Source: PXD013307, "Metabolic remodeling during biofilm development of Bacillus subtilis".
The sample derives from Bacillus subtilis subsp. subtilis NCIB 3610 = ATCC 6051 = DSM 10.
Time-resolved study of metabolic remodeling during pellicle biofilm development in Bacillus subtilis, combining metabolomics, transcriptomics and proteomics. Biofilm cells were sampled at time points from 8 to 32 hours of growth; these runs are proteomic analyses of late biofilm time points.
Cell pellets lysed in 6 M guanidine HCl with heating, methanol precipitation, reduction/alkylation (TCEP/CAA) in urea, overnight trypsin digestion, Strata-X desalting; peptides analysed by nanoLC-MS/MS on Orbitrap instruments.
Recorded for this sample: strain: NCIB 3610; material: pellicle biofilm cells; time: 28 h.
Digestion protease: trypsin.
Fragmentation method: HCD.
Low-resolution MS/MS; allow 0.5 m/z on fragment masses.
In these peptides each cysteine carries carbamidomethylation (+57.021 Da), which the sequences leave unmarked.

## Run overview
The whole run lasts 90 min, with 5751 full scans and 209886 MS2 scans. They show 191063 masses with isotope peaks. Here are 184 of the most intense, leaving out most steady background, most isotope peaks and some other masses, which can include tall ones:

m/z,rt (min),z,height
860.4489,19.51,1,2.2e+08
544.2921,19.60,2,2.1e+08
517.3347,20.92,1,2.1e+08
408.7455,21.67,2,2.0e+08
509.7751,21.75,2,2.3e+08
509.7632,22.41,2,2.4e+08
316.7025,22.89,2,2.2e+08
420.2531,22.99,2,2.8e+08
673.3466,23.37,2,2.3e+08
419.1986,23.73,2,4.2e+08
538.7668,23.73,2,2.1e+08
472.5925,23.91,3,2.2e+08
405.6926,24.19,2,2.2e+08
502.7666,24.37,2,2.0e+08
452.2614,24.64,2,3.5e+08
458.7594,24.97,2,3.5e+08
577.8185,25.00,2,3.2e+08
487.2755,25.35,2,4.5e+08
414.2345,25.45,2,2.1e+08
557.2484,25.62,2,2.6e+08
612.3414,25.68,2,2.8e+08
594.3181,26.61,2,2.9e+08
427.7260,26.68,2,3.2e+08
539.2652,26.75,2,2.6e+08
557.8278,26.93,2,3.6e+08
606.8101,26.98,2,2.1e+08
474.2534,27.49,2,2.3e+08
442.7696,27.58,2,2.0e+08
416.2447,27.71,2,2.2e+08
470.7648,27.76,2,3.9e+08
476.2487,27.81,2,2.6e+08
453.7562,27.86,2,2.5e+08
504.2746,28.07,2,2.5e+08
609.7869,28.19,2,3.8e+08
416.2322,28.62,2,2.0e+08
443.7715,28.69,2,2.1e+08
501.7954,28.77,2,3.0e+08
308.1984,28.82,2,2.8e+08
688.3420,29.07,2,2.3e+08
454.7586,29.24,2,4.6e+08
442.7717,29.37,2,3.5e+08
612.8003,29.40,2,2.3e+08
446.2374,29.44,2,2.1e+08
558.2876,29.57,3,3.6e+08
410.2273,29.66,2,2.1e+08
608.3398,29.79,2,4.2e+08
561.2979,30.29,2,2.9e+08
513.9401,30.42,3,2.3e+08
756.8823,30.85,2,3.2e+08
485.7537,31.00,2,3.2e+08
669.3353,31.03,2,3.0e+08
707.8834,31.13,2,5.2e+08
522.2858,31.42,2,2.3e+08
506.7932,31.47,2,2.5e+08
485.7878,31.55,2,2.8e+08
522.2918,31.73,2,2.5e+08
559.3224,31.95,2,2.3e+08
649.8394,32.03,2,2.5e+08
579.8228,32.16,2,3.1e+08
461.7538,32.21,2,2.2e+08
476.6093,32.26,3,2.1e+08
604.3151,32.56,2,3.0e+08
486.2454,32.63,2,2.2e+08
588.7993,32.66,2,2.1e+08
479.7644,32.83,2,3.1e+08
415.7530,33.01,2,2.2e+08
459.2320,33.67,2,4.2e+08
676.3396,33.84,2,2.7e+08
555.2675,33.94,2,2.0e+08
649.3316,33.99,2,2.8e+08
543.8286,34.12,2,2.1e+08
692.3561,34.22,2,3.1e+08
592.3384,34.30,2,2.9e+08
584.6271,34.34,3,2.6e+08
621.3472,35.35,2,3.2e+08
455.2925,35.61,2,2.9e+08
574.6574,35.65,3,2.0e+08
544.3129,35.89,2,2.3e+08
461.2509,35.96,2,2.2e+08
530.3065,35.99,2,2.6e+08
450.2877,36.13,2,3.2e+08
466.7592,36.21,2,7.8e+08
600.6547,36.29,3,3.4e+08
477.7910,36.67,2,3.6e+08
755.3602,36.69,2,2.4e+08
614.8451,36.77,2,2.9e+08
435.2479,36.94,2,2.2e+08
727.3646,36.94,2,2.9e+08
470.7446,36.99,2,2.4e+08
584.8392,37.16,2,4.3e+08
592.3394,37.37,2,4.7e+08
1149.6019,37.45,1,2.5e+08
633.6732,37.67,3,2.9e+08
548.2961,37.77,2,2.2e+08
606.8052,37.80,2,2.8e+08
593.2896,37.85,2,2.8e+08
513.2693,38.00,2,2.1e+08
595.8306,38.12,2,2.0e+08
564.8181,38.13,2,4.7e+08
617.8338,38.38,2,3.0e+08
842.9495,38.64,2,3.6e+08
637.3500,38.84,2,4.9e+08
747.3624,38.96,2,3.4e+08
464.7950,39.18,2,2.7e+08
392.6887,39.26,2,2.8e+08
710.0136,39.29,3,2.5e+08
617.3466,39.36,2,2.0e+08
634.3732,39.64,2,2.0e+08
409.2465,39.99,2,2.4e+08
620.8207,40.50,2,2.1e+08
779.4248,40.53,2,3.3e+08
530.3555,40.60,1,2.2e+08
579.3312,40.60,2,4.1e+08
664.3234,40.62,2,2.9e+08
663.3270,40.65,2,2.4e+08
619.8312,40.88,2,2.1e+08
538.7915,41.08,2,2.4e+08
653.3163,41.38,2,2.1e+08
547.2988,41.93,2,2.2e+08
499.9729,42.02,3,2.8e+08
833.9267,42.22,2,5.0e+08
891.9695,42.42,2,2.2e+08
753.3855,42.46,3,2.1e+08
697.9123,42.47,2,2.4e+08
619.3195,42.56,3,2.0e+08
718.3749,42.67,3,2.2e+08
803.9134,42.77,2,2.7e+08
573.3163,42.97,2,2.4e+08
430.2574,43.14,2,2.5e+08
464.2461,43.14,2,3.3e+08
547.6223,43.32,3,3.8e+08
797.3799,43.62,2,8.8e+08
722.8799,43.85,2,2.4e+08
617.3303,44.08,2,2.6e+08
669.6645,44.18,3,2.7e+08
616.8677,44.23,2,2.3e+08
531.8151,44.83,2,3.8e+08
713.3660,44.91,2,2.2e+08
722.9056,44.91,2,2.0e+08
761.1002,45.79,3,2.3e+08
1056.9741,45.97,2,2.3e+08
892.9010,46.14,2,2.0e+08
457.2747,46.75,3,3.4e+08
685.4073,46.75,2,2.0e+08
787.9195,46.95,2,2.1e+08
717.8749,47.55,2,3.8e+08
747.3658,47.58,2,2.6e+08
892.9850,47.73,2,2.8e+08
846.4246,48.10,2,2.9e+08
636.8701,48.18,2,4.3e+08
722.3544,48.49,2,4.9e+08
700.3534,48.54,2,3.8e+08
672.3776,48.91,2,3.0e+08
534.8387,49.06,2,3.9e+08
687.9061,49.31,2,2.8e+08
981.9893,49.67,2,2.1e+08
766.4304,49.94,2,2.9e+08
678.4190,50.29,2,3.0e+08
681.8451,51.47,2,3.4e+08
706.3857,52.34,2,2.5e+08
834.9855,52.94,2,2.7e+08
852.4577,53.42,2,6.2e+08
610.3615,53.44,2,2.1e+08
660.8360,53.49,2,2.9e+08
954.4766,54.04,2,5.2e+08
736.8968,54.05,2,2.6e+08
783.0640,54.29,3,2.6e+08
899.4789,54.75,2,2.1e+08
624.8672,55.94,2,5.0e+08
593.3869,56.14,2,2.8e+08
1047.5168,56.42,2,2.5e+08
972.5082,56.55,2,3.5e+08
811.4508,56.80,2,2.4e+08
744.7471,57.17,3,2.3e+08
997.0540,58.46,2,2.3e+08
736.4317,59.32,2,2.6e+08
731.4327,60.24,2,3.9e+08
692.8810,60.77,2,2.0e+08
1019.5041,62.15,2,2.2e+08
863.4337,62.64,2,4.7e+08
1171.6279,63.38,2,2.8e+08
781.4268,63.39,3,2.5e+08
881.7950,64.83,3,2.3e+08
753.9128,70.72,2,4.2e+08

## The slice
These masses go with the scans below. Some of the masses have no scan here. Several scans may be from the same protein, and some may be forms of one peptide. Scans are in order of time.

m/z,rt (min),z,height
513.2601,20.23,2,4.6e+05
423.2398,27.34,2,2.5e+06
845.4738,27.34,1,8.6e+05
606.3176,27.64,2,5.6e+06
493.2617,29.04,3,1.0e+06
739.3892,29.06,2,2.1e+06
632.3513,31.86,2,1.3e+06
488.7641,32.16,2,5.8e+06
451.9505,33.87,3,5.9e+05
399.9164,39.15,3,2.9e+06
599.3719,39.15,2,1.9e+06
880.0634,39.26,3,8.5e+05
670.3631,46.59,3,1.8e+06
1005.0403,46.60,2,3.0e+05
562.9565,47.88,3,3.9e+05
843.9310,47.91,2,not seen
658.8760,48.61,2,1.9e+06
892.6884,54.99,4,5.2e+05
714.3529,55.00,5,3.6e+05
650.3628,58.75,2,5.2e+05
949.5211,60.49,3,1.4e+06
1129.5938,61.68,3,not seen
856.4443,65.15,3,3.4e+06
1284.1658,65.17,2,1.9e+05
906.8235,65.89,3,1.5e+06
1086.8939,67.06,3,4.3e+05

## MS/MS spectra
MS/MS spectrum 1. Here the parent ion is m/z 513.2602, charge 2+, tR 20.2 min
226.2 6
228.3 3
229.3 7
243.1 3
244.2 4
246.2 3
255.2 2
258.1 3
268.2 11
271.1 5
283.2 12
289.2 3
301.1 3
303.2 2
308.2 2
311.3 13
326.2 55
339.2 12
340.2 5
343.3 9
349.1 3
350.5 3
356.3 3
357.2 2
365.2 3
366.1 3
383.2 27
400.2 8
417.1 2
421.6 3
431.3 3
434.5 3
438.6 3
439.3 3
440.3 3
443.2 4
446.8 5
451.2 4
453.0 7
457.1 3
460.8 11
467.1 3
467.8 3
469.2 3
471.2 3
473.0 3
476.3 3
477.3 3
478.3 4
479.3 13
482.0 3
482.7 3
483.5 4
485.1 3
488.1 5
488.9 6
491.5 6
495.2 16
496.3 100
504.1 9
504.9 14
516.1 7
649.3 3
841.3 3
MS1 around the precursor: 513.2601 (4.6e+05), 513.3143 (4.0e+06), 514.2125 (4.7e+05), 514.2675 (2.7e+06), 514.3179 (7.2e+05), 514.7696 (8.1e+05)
Match: unknown

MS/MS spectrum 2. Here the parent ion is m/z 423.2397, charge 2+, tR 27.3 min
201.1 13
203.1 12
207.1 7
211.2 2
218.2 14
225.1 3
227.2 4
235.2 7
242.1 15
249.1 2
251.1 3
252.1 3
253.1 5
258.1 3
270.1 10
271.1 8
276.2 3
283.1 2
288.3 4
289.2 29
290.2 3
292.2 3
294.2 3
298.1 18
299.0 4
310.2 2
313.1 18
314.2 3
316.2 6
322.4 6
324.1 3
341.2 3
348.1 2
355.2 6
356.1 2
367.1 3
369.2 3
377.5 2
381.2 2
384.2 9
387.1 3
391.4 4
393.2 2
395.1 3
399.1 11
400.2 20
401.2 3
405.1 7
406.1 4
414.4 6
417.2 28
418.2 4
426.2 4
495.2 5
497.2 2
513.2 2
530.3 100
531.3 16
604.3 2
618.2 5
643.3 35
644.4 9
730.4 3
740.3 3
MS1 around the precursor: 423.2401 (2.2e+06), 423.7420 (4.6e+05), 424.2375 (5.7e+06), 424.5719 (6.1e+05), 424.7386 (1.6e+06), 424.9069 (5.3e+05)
Match: DSILQAAK
Confidence in the match: 99%
Protein: Putative amidohydrolase YtcJ (ytcJ, O34355)
Assigned peaks:
218.2 → y2
289.2 → y3
417.2 → y4
530.3 → y5
643.3 → y6
730.4 → y7
203.1 → b2
316.2 → b3
201.1 → y2-NH3
400.2 → y4-NH3
298.1 → b3-H2O
418.2 → y4 iso1
531.3 → y5 iso1
644.4 → y6 iso1

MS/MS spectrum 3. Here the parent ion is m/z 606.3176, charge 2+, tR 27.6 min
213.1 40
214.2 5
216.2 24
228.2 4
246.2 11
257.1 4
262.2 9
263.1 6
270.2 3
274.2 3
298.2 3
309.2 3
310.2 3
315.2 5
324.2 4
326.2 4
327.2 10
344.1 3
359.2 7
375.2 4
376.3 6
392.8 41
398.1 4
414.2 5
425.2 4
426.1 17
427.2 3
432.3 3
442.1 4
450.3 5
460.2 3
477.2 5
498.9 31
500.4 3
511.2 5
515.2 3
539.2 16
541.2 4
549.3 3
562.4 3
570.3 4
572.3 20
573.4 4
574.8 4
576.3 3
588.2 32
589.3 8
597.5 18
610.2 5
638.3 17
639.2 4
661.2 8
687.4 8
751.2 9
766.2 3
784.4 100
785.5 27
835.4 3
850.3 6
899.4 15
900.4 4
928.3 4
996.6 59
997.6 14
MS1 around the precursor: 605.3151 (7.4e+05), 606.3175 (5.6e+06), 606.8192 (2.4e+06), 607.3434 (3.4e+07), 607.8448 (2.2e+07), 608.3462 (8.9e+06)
Match: NTPDPDGGVIVK
Confidence in the match: 99%
Protein: Putative amidohydrolase YtcJ (ytcJ, O34355)
Assigned peaks:
246.2 → y2
359.2 → y3
572.3 → y6
687.4 → y7
344.1 → y7++
784.4 → y8
392.8 → y8++
899.4 → y9
996.6 → y10
498.9 → y10++
216.2 → b2
597.5 → parent-H2O++
573.4 → y6 iso1
785.5 → y8 iso1
900.4 → y9 iso1
997.6 → y10 iso1

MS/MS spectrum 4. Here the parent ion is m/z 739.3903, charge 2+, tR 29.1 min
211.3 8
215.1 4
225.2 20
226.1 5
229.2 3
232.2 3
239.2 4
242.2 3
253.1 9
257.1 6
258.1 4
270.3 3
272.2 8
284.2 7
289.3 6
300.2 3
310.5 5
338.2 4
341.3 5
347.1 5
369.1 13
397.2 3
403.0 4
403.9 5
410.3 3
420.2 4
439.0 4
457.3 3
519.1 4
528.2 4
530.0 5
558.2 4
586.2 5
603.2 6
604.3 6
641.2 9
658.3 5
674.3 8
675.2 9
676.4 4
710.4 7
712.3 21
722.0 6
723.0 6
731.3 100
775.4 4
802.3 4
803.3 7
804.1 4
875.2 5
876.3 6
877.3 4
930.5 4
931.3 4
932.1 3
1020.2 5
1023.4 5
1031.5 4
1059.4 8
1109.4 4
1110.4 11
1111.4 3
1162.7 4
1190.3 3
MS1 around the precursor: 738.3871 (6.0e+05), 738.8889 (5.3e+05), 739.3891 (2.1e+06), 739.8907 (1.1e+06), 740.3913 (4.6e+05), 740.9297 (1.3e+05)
Match: RLVSFAQQQMGGR
Confidence in the match: 99%
Protein: Small, acid-soluble spore protein B (sspB, P04832)
Assigned peaks:
232.2 → y2
420.2 → y4
875.2 → y8
1109.4 → y10
369.1 → b3
603.2 → b5
674.3 → b6
802.3 → b7
930.5 → b8
253.1 → b2-NH3
586.2 → b5-NH3
242.2 → a2
341.3 → a3
731.3 → parent-NH3++

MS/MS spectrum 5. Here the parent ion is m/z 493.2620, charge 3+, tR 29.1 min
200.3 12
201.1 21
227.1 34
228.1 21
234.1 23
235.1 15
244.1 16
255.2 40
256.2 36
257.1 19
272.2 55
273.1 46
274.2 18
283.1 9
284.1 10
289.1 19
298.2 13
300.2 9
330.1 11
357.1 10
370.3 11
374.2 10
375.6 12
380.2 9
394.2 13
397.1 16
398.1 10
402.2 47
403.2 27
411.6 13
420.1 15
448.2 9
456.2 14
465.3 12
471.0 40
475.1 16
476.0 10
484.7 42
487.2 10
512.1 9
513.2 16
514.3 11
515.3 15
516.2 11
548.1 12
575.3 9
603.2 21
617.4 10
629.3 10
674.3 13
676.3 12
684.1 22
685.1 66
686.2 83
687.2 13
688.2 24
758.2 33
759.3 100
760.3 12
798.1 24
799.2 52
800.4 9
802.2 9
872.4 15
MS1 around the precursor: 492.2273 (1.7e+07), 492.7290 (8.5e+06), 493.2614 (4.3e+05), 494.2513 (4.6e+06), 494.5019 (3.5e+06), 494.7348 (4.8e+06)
Same neutral mass as scan 4, at another charge and at about the same time. The peaks in common include that scan's b5, b6 and y4.
Match: RLVSFAQQQMGGR
Confidence in the match: 95%
Protein: Small, acid-soluble spore protein B (sspB, P04832)
Assigned peaks:
289.1 → y3
420.1 → y4
548.1 → y5
676.3 → y6
456.2 → b4
603.2 → b5
674.3 → b6
402.2 → b7++ or y4-H2O

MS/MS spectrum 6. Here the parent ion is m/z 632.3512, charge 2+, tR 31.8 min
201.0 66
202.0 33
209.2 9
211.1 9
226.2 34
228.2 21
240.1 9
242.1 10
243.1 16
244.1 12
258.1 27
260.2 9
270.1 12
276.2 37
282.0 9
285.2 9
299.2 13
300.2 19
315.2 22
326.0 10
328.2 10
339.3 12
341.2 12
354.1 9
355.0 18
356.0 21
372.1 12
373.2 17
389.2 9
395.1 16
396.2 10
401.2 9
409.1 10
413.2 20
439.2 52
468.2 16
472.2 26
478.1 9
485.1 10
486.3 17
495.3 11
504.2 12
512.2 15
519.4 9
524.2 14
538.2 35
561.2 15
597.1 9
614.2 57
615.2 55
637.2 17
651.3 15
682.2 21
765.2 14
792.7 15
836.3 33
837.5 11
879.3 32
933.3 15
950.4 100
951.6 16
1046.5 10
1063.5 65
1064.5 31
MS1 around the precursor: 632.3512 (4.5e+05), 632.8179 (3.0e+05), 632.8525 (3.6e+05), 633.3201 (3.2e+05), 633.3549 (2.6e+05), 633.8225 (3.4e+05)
Match: TVINGQIVYEK
Confidence in the match: 99%
Protein: Putative amidohydrolase YtcJ (ytcJ, O34355)
Assigned peaks:
276.2 → y2
439.2 → y3
538.2 → y4
651.3 → y5
836.3 → y7
950.4 → y8
1063.5 → y9
201.0 → b2
1046.5 → y9-NH3
468.2 → b5-NH3
837.5 → y7 iso1
951.6 → y8 iso1
1064.5 → y9 iso1

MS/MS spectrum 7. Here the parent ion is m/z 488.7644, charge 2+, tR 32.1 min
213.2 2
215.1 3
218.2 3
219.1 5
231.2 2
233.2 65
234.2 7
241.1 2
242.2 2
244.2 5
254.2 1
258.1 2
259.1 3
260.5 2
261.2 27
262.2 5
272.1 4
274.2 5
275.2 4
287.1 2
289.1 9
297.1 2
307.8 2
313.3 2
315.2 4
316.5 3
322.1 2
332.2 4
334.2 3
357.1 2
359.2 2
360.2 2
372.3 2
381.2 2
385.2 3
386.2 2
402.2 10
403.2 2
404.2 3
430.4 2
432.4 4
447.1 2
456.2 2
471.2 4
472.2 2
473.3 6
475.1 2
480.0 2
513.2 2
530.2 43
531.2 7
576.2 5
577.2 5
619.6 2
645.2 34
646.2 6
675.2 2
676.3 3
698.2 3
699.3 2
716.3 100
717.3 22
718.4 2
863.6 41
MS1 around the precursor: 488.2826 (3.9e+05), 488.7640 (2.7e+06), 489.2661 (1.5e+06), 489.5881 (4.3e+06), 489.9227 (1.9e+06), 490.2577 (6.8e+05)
Match: IFADGALGGR
Confidence in the match: 99%
Protein: Putative amidohydrolase YtcJ (ytcJ, O34355)
Assigned peaks:
289.1 → y3
402.2 → y4
473.3 → y5
530.2 → y6
645.2 → y7
716.3 → y8
863.6 → y9
261.2 → b2
332.2 → b3
215.1 → y2-NH3
272.1 → y3-NH3
385.2 → y4-NH3
233.2 → a2
403.2 → y4 iso1
531.2 → y6 iso1
646.2 → y7 iso1
717.3 → y8 iso1

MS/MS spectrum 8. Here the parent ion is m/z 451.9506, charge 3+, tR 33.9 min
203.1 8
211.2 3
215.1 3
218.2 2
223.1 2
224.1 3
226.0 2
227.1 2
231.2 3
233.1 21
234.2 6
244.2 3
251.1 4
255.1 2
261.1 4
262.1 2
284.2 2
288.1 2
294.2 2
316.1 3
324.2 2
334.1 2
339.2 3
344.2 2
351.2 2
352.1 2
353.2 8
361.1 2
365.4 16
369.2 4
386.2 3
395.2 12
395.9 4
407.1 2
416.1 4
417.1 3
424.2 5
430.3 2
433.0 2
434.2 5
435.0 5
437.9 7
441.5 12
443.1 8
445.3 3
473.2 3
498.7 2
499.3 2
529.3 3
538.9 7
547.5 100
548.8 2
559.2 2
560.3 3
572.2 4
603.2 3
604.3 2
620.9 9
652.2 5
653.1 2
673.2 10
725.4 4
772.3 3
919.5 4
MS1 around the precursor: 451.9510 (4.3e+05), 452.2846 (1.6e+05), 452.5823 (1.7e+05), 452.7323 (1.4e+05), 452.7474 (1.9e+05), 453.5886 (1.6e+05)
Match: LFPDRPVLLKR
Confidence in the match: 99%
Protein: Putative amidohydrolase YtcJ (ytcJ, O34355)
Assigned peaks:
416.1 → y3
529.3 → y4
725.4 → y6
441.5 → y7++
547.5 → y9++
365.4 → y9+++
620.9 → y10++
261.1 → b2
473.2 → b4
233.1 → a2

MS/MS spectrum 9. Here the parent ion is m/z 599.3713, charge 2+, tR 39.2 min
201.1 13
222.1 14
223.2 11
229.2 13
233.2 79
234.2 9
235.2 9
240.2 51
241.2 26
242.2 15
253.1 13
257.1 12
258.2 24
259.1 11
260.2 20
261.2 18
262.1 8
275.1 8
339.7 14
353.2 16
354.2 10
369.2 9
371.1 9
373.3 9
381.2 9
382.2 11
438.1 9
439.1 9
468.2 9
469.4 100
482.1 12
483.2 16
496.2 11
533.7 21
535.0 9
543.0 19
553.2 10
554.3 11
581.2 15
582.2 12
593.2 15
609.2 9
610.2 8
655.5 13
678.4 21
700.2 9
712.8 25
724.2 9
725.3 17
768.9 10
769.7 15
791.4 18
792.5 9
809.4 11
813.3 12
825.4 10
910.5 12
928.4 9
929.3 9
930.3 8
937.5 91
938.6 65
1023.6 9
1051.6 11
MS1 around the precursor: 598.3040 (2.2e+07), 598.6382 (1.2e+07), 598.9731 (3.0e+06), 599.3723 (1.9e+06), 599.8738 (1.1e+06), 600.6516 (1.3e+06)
Relative to scan 8, this peptide measures about 156.10 Da lighter. Moved by the same mass, divided by the ion's charge: scan 8's y3 to 260.2 (y2 here), y4 to 373.3 (y3 here), y9++ to 469.4 (y8++ here), y10++ to 543.0 (y9++ here).
Match: LFPDRPVLLK
Confidence in the match: 99%
Protein: Putative amidohydrolase YtcJ (ytcJ, O34355)
Assigned peaks:
260.2 → y2
373.3 → y3
725.3 → y6
937.5 → y8
469.4 → y8++
543.0 → y9++
825.4 → b7
1051.6 → b9
233.2 → a2
938.6 → y8 iso1

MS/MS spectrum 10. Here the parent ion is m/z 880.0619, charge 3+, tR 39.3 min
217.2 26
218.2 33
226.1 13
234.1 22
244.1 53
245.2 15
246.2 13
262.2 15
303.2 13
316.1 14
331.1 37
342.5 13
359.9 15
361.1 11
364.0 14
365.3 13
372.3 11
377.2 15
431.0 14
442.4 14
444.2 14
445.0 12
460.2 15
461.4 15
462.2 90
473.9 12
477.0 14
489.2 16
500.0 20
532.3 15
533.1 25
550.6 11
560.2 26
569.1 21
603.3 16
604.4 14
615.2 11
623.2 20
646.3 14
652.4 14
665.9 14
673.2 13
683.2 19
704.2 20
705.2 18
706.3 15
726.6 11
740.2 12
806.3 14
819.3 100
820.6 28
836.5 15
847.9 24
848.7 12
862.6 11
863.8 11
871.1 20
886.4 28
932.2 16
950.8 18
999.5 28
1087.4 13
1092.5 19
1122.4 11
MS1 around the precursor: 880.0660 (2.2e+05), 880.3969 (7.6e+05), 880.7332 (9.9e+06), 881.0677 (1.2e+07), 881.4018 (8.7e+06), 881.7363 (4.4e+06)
Match: SSHEQNGPSYNESECLPVYEAIK
Confidence in the match: 99%
Protein: Putative amidohydrolase YtcJ (ytcJ, O34355)
Assigned peaks:
331.1 → y3
460.2 → y4
623.2 → y5
819.3 → y7
1092.5 → y9
569.1 → b5
683.2 → b6
740.2 → b7
1087.4 → b10
665.9 → b12++

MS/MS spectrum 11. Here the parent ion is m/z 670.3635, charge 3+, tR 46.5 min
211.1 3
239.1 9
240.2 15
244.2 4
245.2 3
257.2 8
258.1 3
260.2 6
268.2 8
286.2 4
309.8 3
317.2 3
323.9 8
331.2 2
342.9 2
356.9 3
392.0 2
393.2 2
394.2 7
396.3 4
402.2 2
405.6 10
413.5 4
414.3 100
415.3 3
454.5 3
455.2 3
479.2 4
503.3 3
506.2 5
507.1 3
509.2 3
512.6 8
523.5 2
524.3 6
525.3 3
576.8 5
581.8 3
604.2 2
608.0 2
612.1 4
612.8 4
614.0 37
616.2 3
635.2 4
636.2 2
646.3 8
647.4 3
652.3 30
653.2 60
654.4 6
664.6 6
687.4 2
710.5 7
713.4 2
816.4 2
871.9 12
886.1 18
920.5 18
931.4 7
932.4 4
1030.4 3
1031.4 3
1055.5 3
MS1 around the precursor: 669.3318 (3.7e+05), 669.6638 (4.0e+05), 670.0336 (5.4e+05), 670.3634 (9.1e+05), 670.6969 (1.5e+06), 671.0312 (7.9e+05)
Match: AVPPVSQHYVDEALTAAIK
Confidence in the match: 99%
Protein: Putative amidohydrolase YtcJ (ytcJ, O34355)
Assigned peaks:
260.2 → y2
331.2 → y3
402.2 → y4
503.3 → y5
616.2 → y6
687.4 → y7
931.4 → y9
871.9 → y16++
614.0 → y17+++
268.2 → b3
240.2 → a3
653.2 → b12-H2O++ or b12-NH3++
932.4 → y9 iso1

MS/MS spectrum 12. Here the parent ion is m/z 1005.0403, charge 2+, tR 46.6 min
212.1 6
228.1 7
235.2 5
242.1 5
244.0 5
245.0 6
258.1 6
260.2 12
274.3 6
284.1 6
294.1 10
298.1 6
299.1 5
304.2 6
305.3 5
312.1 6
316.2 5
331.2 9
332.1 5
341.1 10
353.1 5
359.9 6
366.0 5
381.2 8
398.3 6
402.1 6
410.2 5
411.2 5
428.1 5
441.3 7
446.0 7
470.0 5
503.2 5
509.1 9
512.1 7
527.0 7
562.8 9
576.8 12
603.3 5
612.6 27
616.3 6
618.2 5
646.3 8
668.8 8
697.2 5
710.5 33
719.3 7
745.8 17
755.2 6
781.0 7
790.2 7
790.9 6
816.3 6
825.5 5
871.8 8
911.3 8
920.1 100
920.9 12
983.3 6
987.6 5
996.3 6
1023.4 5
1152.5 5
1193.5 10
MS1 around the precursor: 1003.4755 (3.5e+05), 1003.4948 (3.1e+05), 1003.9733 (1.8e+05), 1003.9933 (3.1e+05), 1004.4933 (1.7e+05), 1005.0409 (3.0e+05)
Same neutral mass as scan 11, in a different charge state and at about the same time. Recurring here: that scan's y2, y3, y4, y5, y6 and y16++.
Match: AVPPVSQHYVDEALTAAIK
Confidence in the match: 99%
Protein: Putative amidohydrolase YtcJ (ytcJ, O34355)
Assigned peaks:
260.2 → y2
331.2 → y3
402.1 → y4
503.2 → y5
616.3 → y6
871.8 → y16++
920.1 → y17++
242.1 → y2-H2O
1193.5 → y11 or b11

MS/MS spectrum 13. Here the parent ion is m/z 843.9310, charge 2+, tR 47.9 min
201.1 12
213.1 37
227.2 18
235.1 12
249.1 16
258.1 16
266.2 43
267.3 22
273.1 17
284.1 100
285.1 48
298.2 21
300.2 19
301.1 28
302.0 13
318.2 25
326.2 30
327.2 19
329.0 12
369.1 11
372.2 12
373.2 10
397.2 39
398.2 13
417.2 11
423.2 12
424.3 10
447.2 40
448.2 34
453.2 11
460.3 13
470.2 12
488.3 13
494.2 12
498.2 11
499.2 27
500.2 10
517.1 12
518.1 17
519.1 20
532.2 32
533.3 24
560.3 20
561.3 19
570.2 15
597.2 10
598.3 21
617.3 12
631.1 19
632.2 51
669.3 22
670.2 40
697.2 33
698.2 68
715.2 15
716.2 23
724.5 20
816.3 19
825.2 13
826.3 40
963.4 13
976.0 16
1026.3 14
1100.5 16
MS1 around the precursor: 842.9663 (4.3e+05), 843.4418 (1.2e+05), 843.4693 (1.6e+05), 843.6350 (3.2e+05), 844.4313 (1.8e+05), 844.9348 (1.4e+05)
Match: GMEVAVHAIGDLAFEK
Confidence in the match: 99%
Protein: Putative amidohydrolase YtcJ (ytcJ, O34355)
Assigned peaks:
423.2 → y3
494.2 → y4
447.2 → y8++
963.4 → y9
1100.5 → y10
318.2 → b3
417.2 → b4
488.3 → b5
724.5 → b7
258.1 → y2-H2O
300.2 → b3-H2O
470.2 → b5-H2O
460.3 → a5

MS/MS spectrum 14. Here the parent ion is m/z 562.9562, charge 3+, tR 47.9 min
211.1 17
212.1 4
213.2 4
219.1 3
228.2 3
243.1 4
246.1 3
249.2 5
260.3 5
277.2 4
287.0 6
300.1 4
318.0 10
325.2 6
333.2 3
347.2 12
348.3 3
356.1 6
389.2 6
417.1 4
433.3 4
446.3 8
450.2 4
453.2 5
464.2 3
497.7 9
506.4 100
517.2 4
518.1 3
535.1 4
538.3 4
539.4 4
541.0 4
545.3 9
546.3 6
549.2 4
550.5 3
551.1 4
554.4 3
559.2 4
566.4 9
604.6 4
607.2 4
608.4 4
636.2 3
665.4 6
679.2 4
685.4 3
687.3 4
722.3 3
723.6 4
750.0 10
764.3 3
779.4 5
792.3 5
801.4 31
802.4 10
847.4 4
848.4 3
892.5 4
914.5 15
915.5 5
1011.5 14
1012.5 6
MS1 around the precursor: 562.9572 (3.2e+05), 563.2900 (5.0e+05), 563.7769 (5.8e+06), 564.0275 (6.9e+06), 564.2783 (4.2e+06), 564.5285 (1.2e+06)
Match: GMEVAVHAIGDLAFEK
Confidence in the match: 90%
Protein: Putative amidohydrolase YtcJ (ytcJ, O34355)
Assigned peaks:
607.2 → y5
722.3 → y6
779.4 → y7
892.5 → y8
685.4 → y13++
750.0 → y14++
318.0 → b3
417.1 → b4
300.1 → b3-H2O

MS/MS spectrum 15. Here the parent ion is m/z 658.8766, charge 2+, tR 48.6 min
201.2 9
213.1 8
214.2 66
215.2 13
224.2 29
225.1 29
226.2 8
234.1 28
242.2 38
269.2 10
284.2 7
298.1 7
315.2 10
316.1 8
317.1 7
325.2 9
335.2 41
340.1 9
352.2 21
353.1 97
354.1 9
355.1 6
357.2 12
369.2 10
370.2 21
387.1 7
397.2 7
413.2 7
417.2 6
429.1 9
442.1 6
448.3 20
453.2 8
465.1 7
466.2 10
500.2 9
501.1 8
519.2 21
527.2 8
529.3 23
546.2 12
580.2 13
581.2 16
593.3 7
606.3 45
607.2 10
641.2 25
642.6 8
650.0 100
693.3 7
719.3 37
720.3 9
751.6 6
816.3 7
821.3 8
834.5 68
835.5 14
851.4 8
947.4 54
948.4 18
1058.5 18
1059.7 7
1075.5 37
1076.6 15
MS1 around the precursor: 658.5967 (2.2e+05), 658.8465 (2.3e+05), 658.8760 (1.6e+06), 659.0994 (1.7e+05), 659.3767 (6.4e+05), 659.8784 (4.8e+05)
Match: QLQLDLSALTSK
Confidence in the match: 99%
Protein: Putative amidohydrolase YtcJ (ytcJ, O34355)
Assigned peaks:
234.1 → y2
335.2 → y3
448.3 → y4
519.2 → y5
606.3 → y6
719.3 → y7
834.5 → y8
947.4 → y9
1075.5 → y10
242.2 → b2
370.2 → b3
224.2 → b2-H2O
225.1 → b2-NH3
352.2 → b3-H2O
353.1 → b3-NH3
466.2 → b4-NH3
580.2 → b5-H2O
581.2 → b5-NH3
693.3 → b6-H2O
851.4 → b8-H2O
214.2 → a2
650.0 → parent-H2O++
354.1 → b3-NH3 iso1
607.2 → y6 iso1
720.3 → y7 iso1
835.5 → y8 iso1
948.4 → y9 iso1
1076.6 → y10 iso1

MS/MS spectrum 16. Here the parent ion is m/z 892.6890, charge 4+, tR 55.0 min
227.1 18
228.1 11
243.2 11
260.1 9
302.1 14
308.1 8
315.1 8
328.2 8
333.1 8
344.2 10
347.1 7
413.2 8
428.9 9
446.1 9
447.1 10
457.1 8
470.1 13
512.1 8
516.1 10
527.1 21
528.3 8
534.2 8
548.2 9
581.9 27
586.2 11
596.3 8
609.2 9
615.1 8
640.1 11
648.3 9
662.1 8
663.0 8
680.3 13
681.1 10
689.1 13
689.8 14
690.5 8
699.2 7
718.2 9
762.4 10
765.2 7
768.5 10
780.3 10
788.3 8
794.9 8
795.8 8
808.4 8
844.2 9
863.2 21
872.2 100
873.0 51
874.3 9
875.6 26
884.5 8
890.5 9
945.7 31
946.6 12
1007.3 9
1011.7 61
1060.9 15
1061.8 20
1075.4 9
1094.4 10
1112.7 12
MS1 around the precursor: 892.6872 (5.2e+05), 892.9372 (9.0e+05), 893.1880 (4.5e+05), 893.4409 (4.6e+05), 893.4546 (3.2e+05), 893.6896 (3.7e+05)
Match: YGSPETEEISLNGAVMFPGFVDSHLHLIGHGEK
Confidence in the match: 90%
Protein: Putative amidohydrolase YtcJ (ytcJ, O34355)
Assigned peaks:
333.1 → y3
470.1 → y4
527.1 → y5
640.1 → y6
890.5 → y8
794.9 → y14++
872.2 → y16++
945.7 → y17++
1060.9 → y19++
788.3 → y22+++
308.1 → b3
534.2 → b5
315.1 → y3-H2O
516.1 → b5-H2O
1075.4 → b10-H2O

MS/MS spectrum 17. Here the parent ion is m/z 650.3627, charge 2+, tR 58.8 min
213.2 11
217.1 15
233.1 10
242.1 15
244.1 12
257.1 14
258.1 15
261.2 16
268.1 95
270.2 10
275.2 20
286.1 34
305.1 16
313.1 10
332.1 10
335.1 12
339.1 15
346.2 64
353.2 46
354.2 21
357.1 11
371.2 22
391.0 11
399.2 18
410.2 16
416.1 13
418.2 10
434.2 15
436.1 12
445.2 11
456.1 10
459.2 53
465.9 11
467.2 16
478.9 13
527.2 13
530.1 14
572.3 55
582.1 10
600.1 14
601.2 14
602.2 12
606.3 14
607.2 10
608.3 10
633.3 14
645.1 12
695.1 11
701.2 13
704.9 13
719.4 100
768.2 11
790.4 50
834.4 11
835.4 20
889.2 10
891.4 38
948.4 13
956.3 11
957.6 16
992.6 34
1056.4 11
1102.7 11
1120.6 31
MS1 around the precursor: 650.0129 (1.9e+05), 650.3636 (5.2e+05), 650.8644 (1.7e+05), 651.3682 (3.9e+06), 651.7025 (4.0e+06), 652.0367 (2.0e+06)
Relative to scan 15, this peptide measures about 17.03 Da lighter. Recurring here: scan 15's y6 and y7. Moved by the same mass: scan 15's b3 to 353.2.
Match: [Gln->pyro-Glu]-QLQLDLSALTSK
Confidence in the match: 90%
Protein: Putative amidohydrolase YtcJ (ytcJ, O34355)
Assigned peaks:
606.3 → y6
719.4 → y7
353.2 → b3
217.1 → y2-NH3
835.4 → b8-NH3
948.4 → b9-NH3
335.1 → y3 or b3-H2O
834.4 → y8 or b8-H2O

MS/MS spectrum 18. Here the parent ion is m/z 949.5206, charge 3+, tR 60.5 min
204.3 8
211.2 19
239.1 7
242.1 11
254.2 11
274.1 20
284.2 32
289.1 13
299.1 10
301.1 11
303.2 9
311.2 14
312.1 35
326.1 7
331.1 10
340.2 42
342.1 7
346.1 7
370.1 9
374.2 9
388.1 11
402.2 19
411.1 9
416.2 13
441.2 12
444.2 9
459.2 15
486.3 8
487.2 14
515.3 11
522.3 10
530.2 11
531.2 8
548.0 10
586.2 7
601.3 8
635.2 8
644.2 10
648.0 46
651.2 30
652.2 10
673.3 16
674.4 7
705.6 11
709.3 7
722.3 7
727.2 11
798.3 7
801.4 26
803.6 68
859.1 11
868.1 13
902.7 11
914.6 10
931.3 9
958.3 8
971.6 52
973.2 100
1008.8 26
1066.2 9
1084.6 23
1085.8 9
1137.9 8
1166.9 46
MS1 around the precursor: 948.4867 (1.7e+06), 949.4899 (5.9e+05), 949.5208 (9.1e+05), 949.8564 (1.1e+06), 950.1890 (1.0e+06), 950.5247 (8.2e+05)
Match: GILCAGGSDAPIEPVDPLLGIQSAVLRK
Confidence in the match: 99%
Protein: Putative amidohydrolase YtcJ (ytcJ, O34355)
Assigned peaks:
303.2 → y2
416.2 → y3
515.3 → y4
586.2 → y5
673.3 → y6
801.4 → y7
914.6 → y8
971.6 → y9
486.3 → y9++
1084.6 → y10
648.0 → y12++
803.6 → y15++
868.1 → y16++
973.2 → y18++
1008.8 → y19++
1066.2 → y20++
1137.9 → y22++
284.2 → b3
444.2 → b4
859.1 → y16-H2O++
487.2 → a5
601.3 → a7
1166.9 → y23++ or b24++
674.4 → y6 iso1
1085.8 → y10 iso1

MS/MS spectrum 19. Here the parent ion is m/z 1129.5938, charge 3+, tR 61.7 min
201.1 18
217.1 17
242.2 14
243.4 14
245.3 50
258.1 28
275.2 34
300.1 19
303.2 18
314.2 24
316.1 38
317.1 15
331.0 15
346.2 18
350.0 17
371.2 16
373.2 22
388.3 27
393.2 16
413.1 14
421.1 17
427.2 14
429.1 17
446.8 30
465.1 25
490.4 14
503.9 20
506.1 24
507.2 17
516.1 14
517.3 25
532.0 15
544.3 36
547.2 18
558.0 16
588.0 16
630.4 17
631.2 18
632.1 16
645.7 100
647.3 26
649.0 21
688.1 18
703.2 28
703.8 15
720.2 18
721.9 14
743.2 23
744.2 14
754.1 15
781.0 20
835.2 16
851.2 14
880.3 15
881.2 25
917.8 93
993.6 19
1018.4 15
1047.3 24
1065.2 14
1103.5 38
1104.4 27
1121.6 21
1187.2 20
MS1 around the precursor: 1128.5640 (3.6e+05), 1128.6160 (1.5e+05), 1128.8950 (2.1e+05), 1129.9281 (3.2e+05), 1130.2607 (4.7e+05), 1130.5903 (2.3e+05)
Match: IAEGYDADFTVLSGDPFAIDPAQLHLLEIKK
Confidence in the match: 99%
Protein: Putative amidohydrolase YtcJ (ytcJ, O34355)
Assigned peaks:
275.2 → y2
388.3 → y3
517.3 → y4
630.4 → y5
993.6 → y8
1121.6 → y9
645.7 → y11++
1103.5 → y20++
314.2 → b3
371.2 → b4
720.2 → b7
835.2 → b8
258.1 → y2-NH3
631.2 → b6-H2O
316.1 → y5++ or b6-H2O++

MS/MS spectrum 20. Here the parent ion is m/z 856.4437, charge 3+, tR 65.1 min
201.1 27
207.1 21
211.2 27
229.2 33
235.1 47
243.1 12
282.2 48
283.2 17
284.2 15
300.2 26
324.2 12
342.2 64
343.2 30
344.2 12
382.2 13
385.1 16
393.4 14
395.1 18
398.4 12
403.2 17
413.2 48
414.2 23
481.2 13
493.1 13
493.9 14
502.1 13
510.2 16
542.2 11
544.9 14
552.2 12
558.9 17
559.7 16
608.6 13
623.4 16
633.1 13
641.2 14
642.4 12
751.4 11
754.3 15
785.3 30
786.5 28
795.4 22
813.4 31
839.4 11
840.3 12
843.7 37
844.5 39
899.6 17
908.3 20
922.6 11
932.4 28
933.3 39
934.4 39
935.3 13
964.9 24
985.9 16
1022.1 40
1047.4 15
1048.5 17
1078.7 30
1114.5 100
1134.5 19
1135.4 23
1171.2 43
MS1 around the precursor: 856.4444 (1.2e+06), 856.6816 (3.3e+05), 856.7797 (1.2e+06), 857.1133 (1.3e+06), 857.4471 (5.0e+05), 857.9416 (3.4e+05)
Match: MPIALDLQPHFVASDFPWVIDR
Confidence in the match: 99%
Protein: Putative amidohydrolase YtcJ (ytcJ, O34355)
Assigned peaks:
403.2 → y3
502.1 → y4
785.3 → y6
393.4 → y6++
932.4 → y7
1047.4 → y8
1134.5 → y9
795.4 → y13++
843.7 → y14++
229.2 → b2
342.2 → b3
413.2 → b4
641.2 → b6
754.3 → b7
558.9 → b10++
324.2 → b3-H2O
395.1 → b4-H2O
201.1 → a2
385.1 → y3-H2O or a4
623.4 → b6-H2O or b11-H2O++

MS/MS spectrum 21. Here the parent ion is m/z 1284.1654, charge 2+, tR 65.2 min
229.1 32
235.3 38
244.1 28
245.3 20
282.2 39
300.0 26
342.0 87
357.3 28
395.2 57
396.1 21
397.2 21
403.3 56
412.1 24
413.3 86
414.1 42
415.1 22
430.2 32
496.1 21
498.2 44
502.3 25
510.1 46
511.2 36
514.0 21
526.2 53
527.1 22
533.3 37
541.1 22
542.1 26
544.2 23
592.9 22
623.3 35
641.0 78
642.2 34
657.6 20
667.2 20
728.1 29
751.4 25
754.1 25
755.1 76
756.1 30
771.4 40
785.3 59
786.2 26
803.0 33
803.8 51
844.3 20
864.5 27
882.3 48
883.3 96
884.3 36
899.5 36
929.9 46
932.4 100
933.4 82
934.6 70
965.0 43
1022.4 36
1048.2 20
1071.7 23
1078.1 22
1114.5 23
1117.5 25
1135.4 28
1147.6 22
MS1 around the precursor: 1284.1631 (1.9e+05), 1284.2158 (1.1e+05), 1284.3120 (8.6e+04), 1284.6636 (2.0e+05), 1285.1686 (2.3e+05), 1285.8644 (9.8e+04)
The same neutral mass as scan 20, in a different charge state and at about the same time. The peaks in common include scan 20's b3, b4, b6, b7, y3, y4, y6 and y7.
Match: MPIALDLQPHFVASDFPWVIDR
Confidence in the match: 99%
Protein: Putative amidohydrolase YtcJ (ytcJ, O34355)
Assigned peaks:
403.3 → y3
502.3 → y4
785.3 → y6
932.4 → y7
1078.1 → y18++
229.1 → b2
342.0 → b3
413.3 → b4
526.2 → b5
641.0 → b6
754.1 → b7
882.3 → b8
395.2 → b4-H2O
864.5 → b8-H2O
396.1 → b4-H2O iso1
527.1 → b5 iso1
642.2 → b6 iso1
786.2 → y6 iso1

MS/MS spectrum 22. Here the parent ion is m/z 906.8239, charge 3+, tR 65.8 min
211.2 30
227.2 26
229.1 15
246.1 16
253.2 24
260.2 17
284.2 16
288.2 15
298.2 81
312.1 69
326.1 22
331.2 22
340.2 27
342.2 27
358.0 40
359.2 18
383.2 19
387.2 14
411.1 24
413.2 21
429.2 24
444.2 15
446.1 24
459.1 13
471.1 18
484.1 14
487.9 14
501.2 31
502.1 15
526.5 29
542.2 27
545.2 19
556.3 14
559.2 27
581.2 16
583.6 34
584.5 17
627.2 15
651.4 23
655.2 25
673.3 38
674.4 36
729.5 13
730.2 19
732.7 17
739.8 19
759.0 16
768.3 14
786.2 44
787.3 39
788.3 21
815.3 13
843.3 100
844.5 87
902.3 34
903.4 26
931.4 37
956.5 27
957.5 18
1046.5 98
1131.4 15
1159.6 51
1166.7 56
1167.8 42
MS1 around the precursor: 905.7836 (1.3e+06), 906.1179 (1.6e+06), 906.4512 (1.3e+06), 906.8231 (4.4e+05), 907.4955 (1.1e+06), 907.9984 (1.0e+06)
Against scan 18, this peptide measures about 128.09 Da lighter. The peaks in common include scan 18's b3 and b4. Shifted by that mass: scan 18's y3 to 288.2 (y2 here), y4 to 387.2 (y3 here), y6 to 545.2 (y5 here), y7 to 673.3 (y6 here), y9 to 843.3 (y8 here).
Match: GILCAGGSDAPIEPVDPLLGIQSAVLR
Confidence in the match: 90%
Protein: Putative amidohydrolase YtcJ (ytcJ, O34355)
Assigned peaks:
288.2 → y2
387.2 → y3
545.2 → y5
673.3 → y6
843.3 → y8
956.5 → y9
739.8 → y14++
284.2 → b3
444.2 → b4
902.3 → b10
1166.7 → y11 or b24++
957.5 → y9 iso1

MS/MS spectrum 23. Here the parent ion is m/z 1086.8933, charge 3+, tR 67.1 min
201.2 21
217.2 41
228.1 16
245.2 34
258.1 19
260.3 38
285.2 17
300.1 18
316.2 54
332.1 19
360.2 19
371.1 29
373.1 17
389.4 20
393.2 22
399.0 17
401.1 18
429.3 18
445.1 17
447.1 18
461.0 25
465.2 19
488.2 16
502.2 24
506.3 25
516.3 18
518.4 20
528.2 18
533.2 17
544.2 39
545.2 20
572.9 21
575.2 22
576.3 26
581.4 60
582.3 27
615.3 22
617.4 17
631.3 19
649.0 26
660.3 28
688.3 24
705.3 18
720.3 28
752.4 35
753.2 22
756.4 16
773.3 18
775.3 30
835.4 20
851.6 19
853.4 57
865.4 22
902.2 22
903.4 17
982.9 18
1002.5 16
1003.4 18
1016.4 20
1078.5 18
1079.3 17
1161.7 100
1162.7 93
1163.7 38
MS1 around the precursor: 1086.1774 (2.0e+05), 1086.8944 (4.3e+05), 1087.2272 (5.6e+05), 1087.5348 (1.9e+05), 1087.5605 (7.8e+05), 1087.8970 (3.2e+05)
Relative to scan 19, this peptide measures about 128.10 Da lighter. The peaks in common include scan 19's b4, b7 and b8. Moved by the same mass, divided by the ion's charge: that scan's y3 to 260.3 (y2 here), y5 to 502.2 (y4 here), y8 to 865.4 (y7 here), y11++ to 581.4 (y10++ here).
Match: IAEGYDADFTVLSGDPFAIDPAQLHLLEIK
Confidence in the match: 90%
Protein: Putative amidohydrolase YtcJ (ytcJ, O34355)
Assigned peaks:
260.3 → y2
502.2 → y4
615.3 → y5
752.4 → y6
865.4 → y7
1161.7 → y10
581.4 → y10++
853.4 → y15++
371.1 → b4
720.3 → b7
835.4 → b8
753.2 → y6 iso1

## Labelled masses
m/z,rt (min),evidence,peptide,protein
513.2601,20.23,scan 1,unassigned,-
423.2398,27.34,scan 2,DSILQAAK,ytcJ
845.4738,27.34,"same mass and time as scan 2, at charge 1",DSILQAAK,ytcJ
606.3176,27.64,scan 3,NTPDPDGGVIVK,ytcJ
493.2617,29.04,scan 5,RLVSFAQQQMGGR,sspB
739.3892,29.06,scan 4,RLVSFAQQQMGGR,sspB
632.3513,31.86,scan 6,TVINGQIVYEK,ytcJ
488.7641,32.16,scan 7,IFADGALGGR,ytcJ
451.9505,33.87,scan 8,LFPDRPVLLKR,ytcJ
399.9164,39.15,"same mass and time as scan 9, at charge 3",LFPDRPVLLK,ytcJ
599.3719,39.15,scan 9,LFPDRPVLLK,ytcJ
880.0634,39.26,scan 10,SSHEQNGPSYNESECLPVYEAIK,ytcJ
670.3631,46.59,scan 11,AVPPVSQHYVDEALTAAIK,ytcJ
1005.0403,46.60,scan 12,AVPPVSQHYVDEALTAAIK,ytcJ
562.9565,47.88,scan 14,GMEVAVHAIGDLAFEK,ytcJ
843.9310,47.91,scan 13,GMEVAVHAIGDLAFEK,ytcJ
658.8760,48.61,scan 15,QLQLDLSALTSK,ytcJ
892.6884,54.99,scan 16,YGSPETEEISLNGAVMFPGFVDSHLHLIGHGEK,ytcJ
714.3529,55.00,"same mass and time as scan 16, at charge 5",YGSPETEEISLNGAVMFPGFVDSHLHLIGHGEK,ytcJ
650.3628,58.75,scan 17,[Gln->pyro-Glu]-QLQLDLSALTSK,ytcJ
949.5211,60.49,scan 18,GILCAGGSDAPIEPVDPLLGIQSAVLRK,ytcJ
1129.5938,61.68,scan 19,IAEGYDADFTVLSGDPFAIDPAQLHLLEIKK,ytcJ
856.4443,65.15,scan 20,MPIALDLQPHFVASDFPWVIDR,ytcJ
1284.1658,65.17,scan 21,MPIALDLQPHFVASDFPWVIDR,ytcJ
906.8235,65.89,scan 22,GILCAGGSDAPIEPVDPLLGIQSAVLR,ytcJ
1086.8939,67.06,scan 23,IAEGYDADFTVLSGDPFAIDPAQLHLLEIK,ytcJ

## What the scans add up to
- Scans 2, 3, 6, 7, 8, 9, 10, 11, 12, 13, 14, 15, 16, 17, 18, 19, 20, 21, 22 and 23: 16 peptides of Putative amidohydrolase YtcJ (ytcJ, O34355). These scans cover residues 43-95, 131-141, 162-173, 194-212, 283-292, 328-343, 378-399, 418-468 and 487-528 of its 529 residues.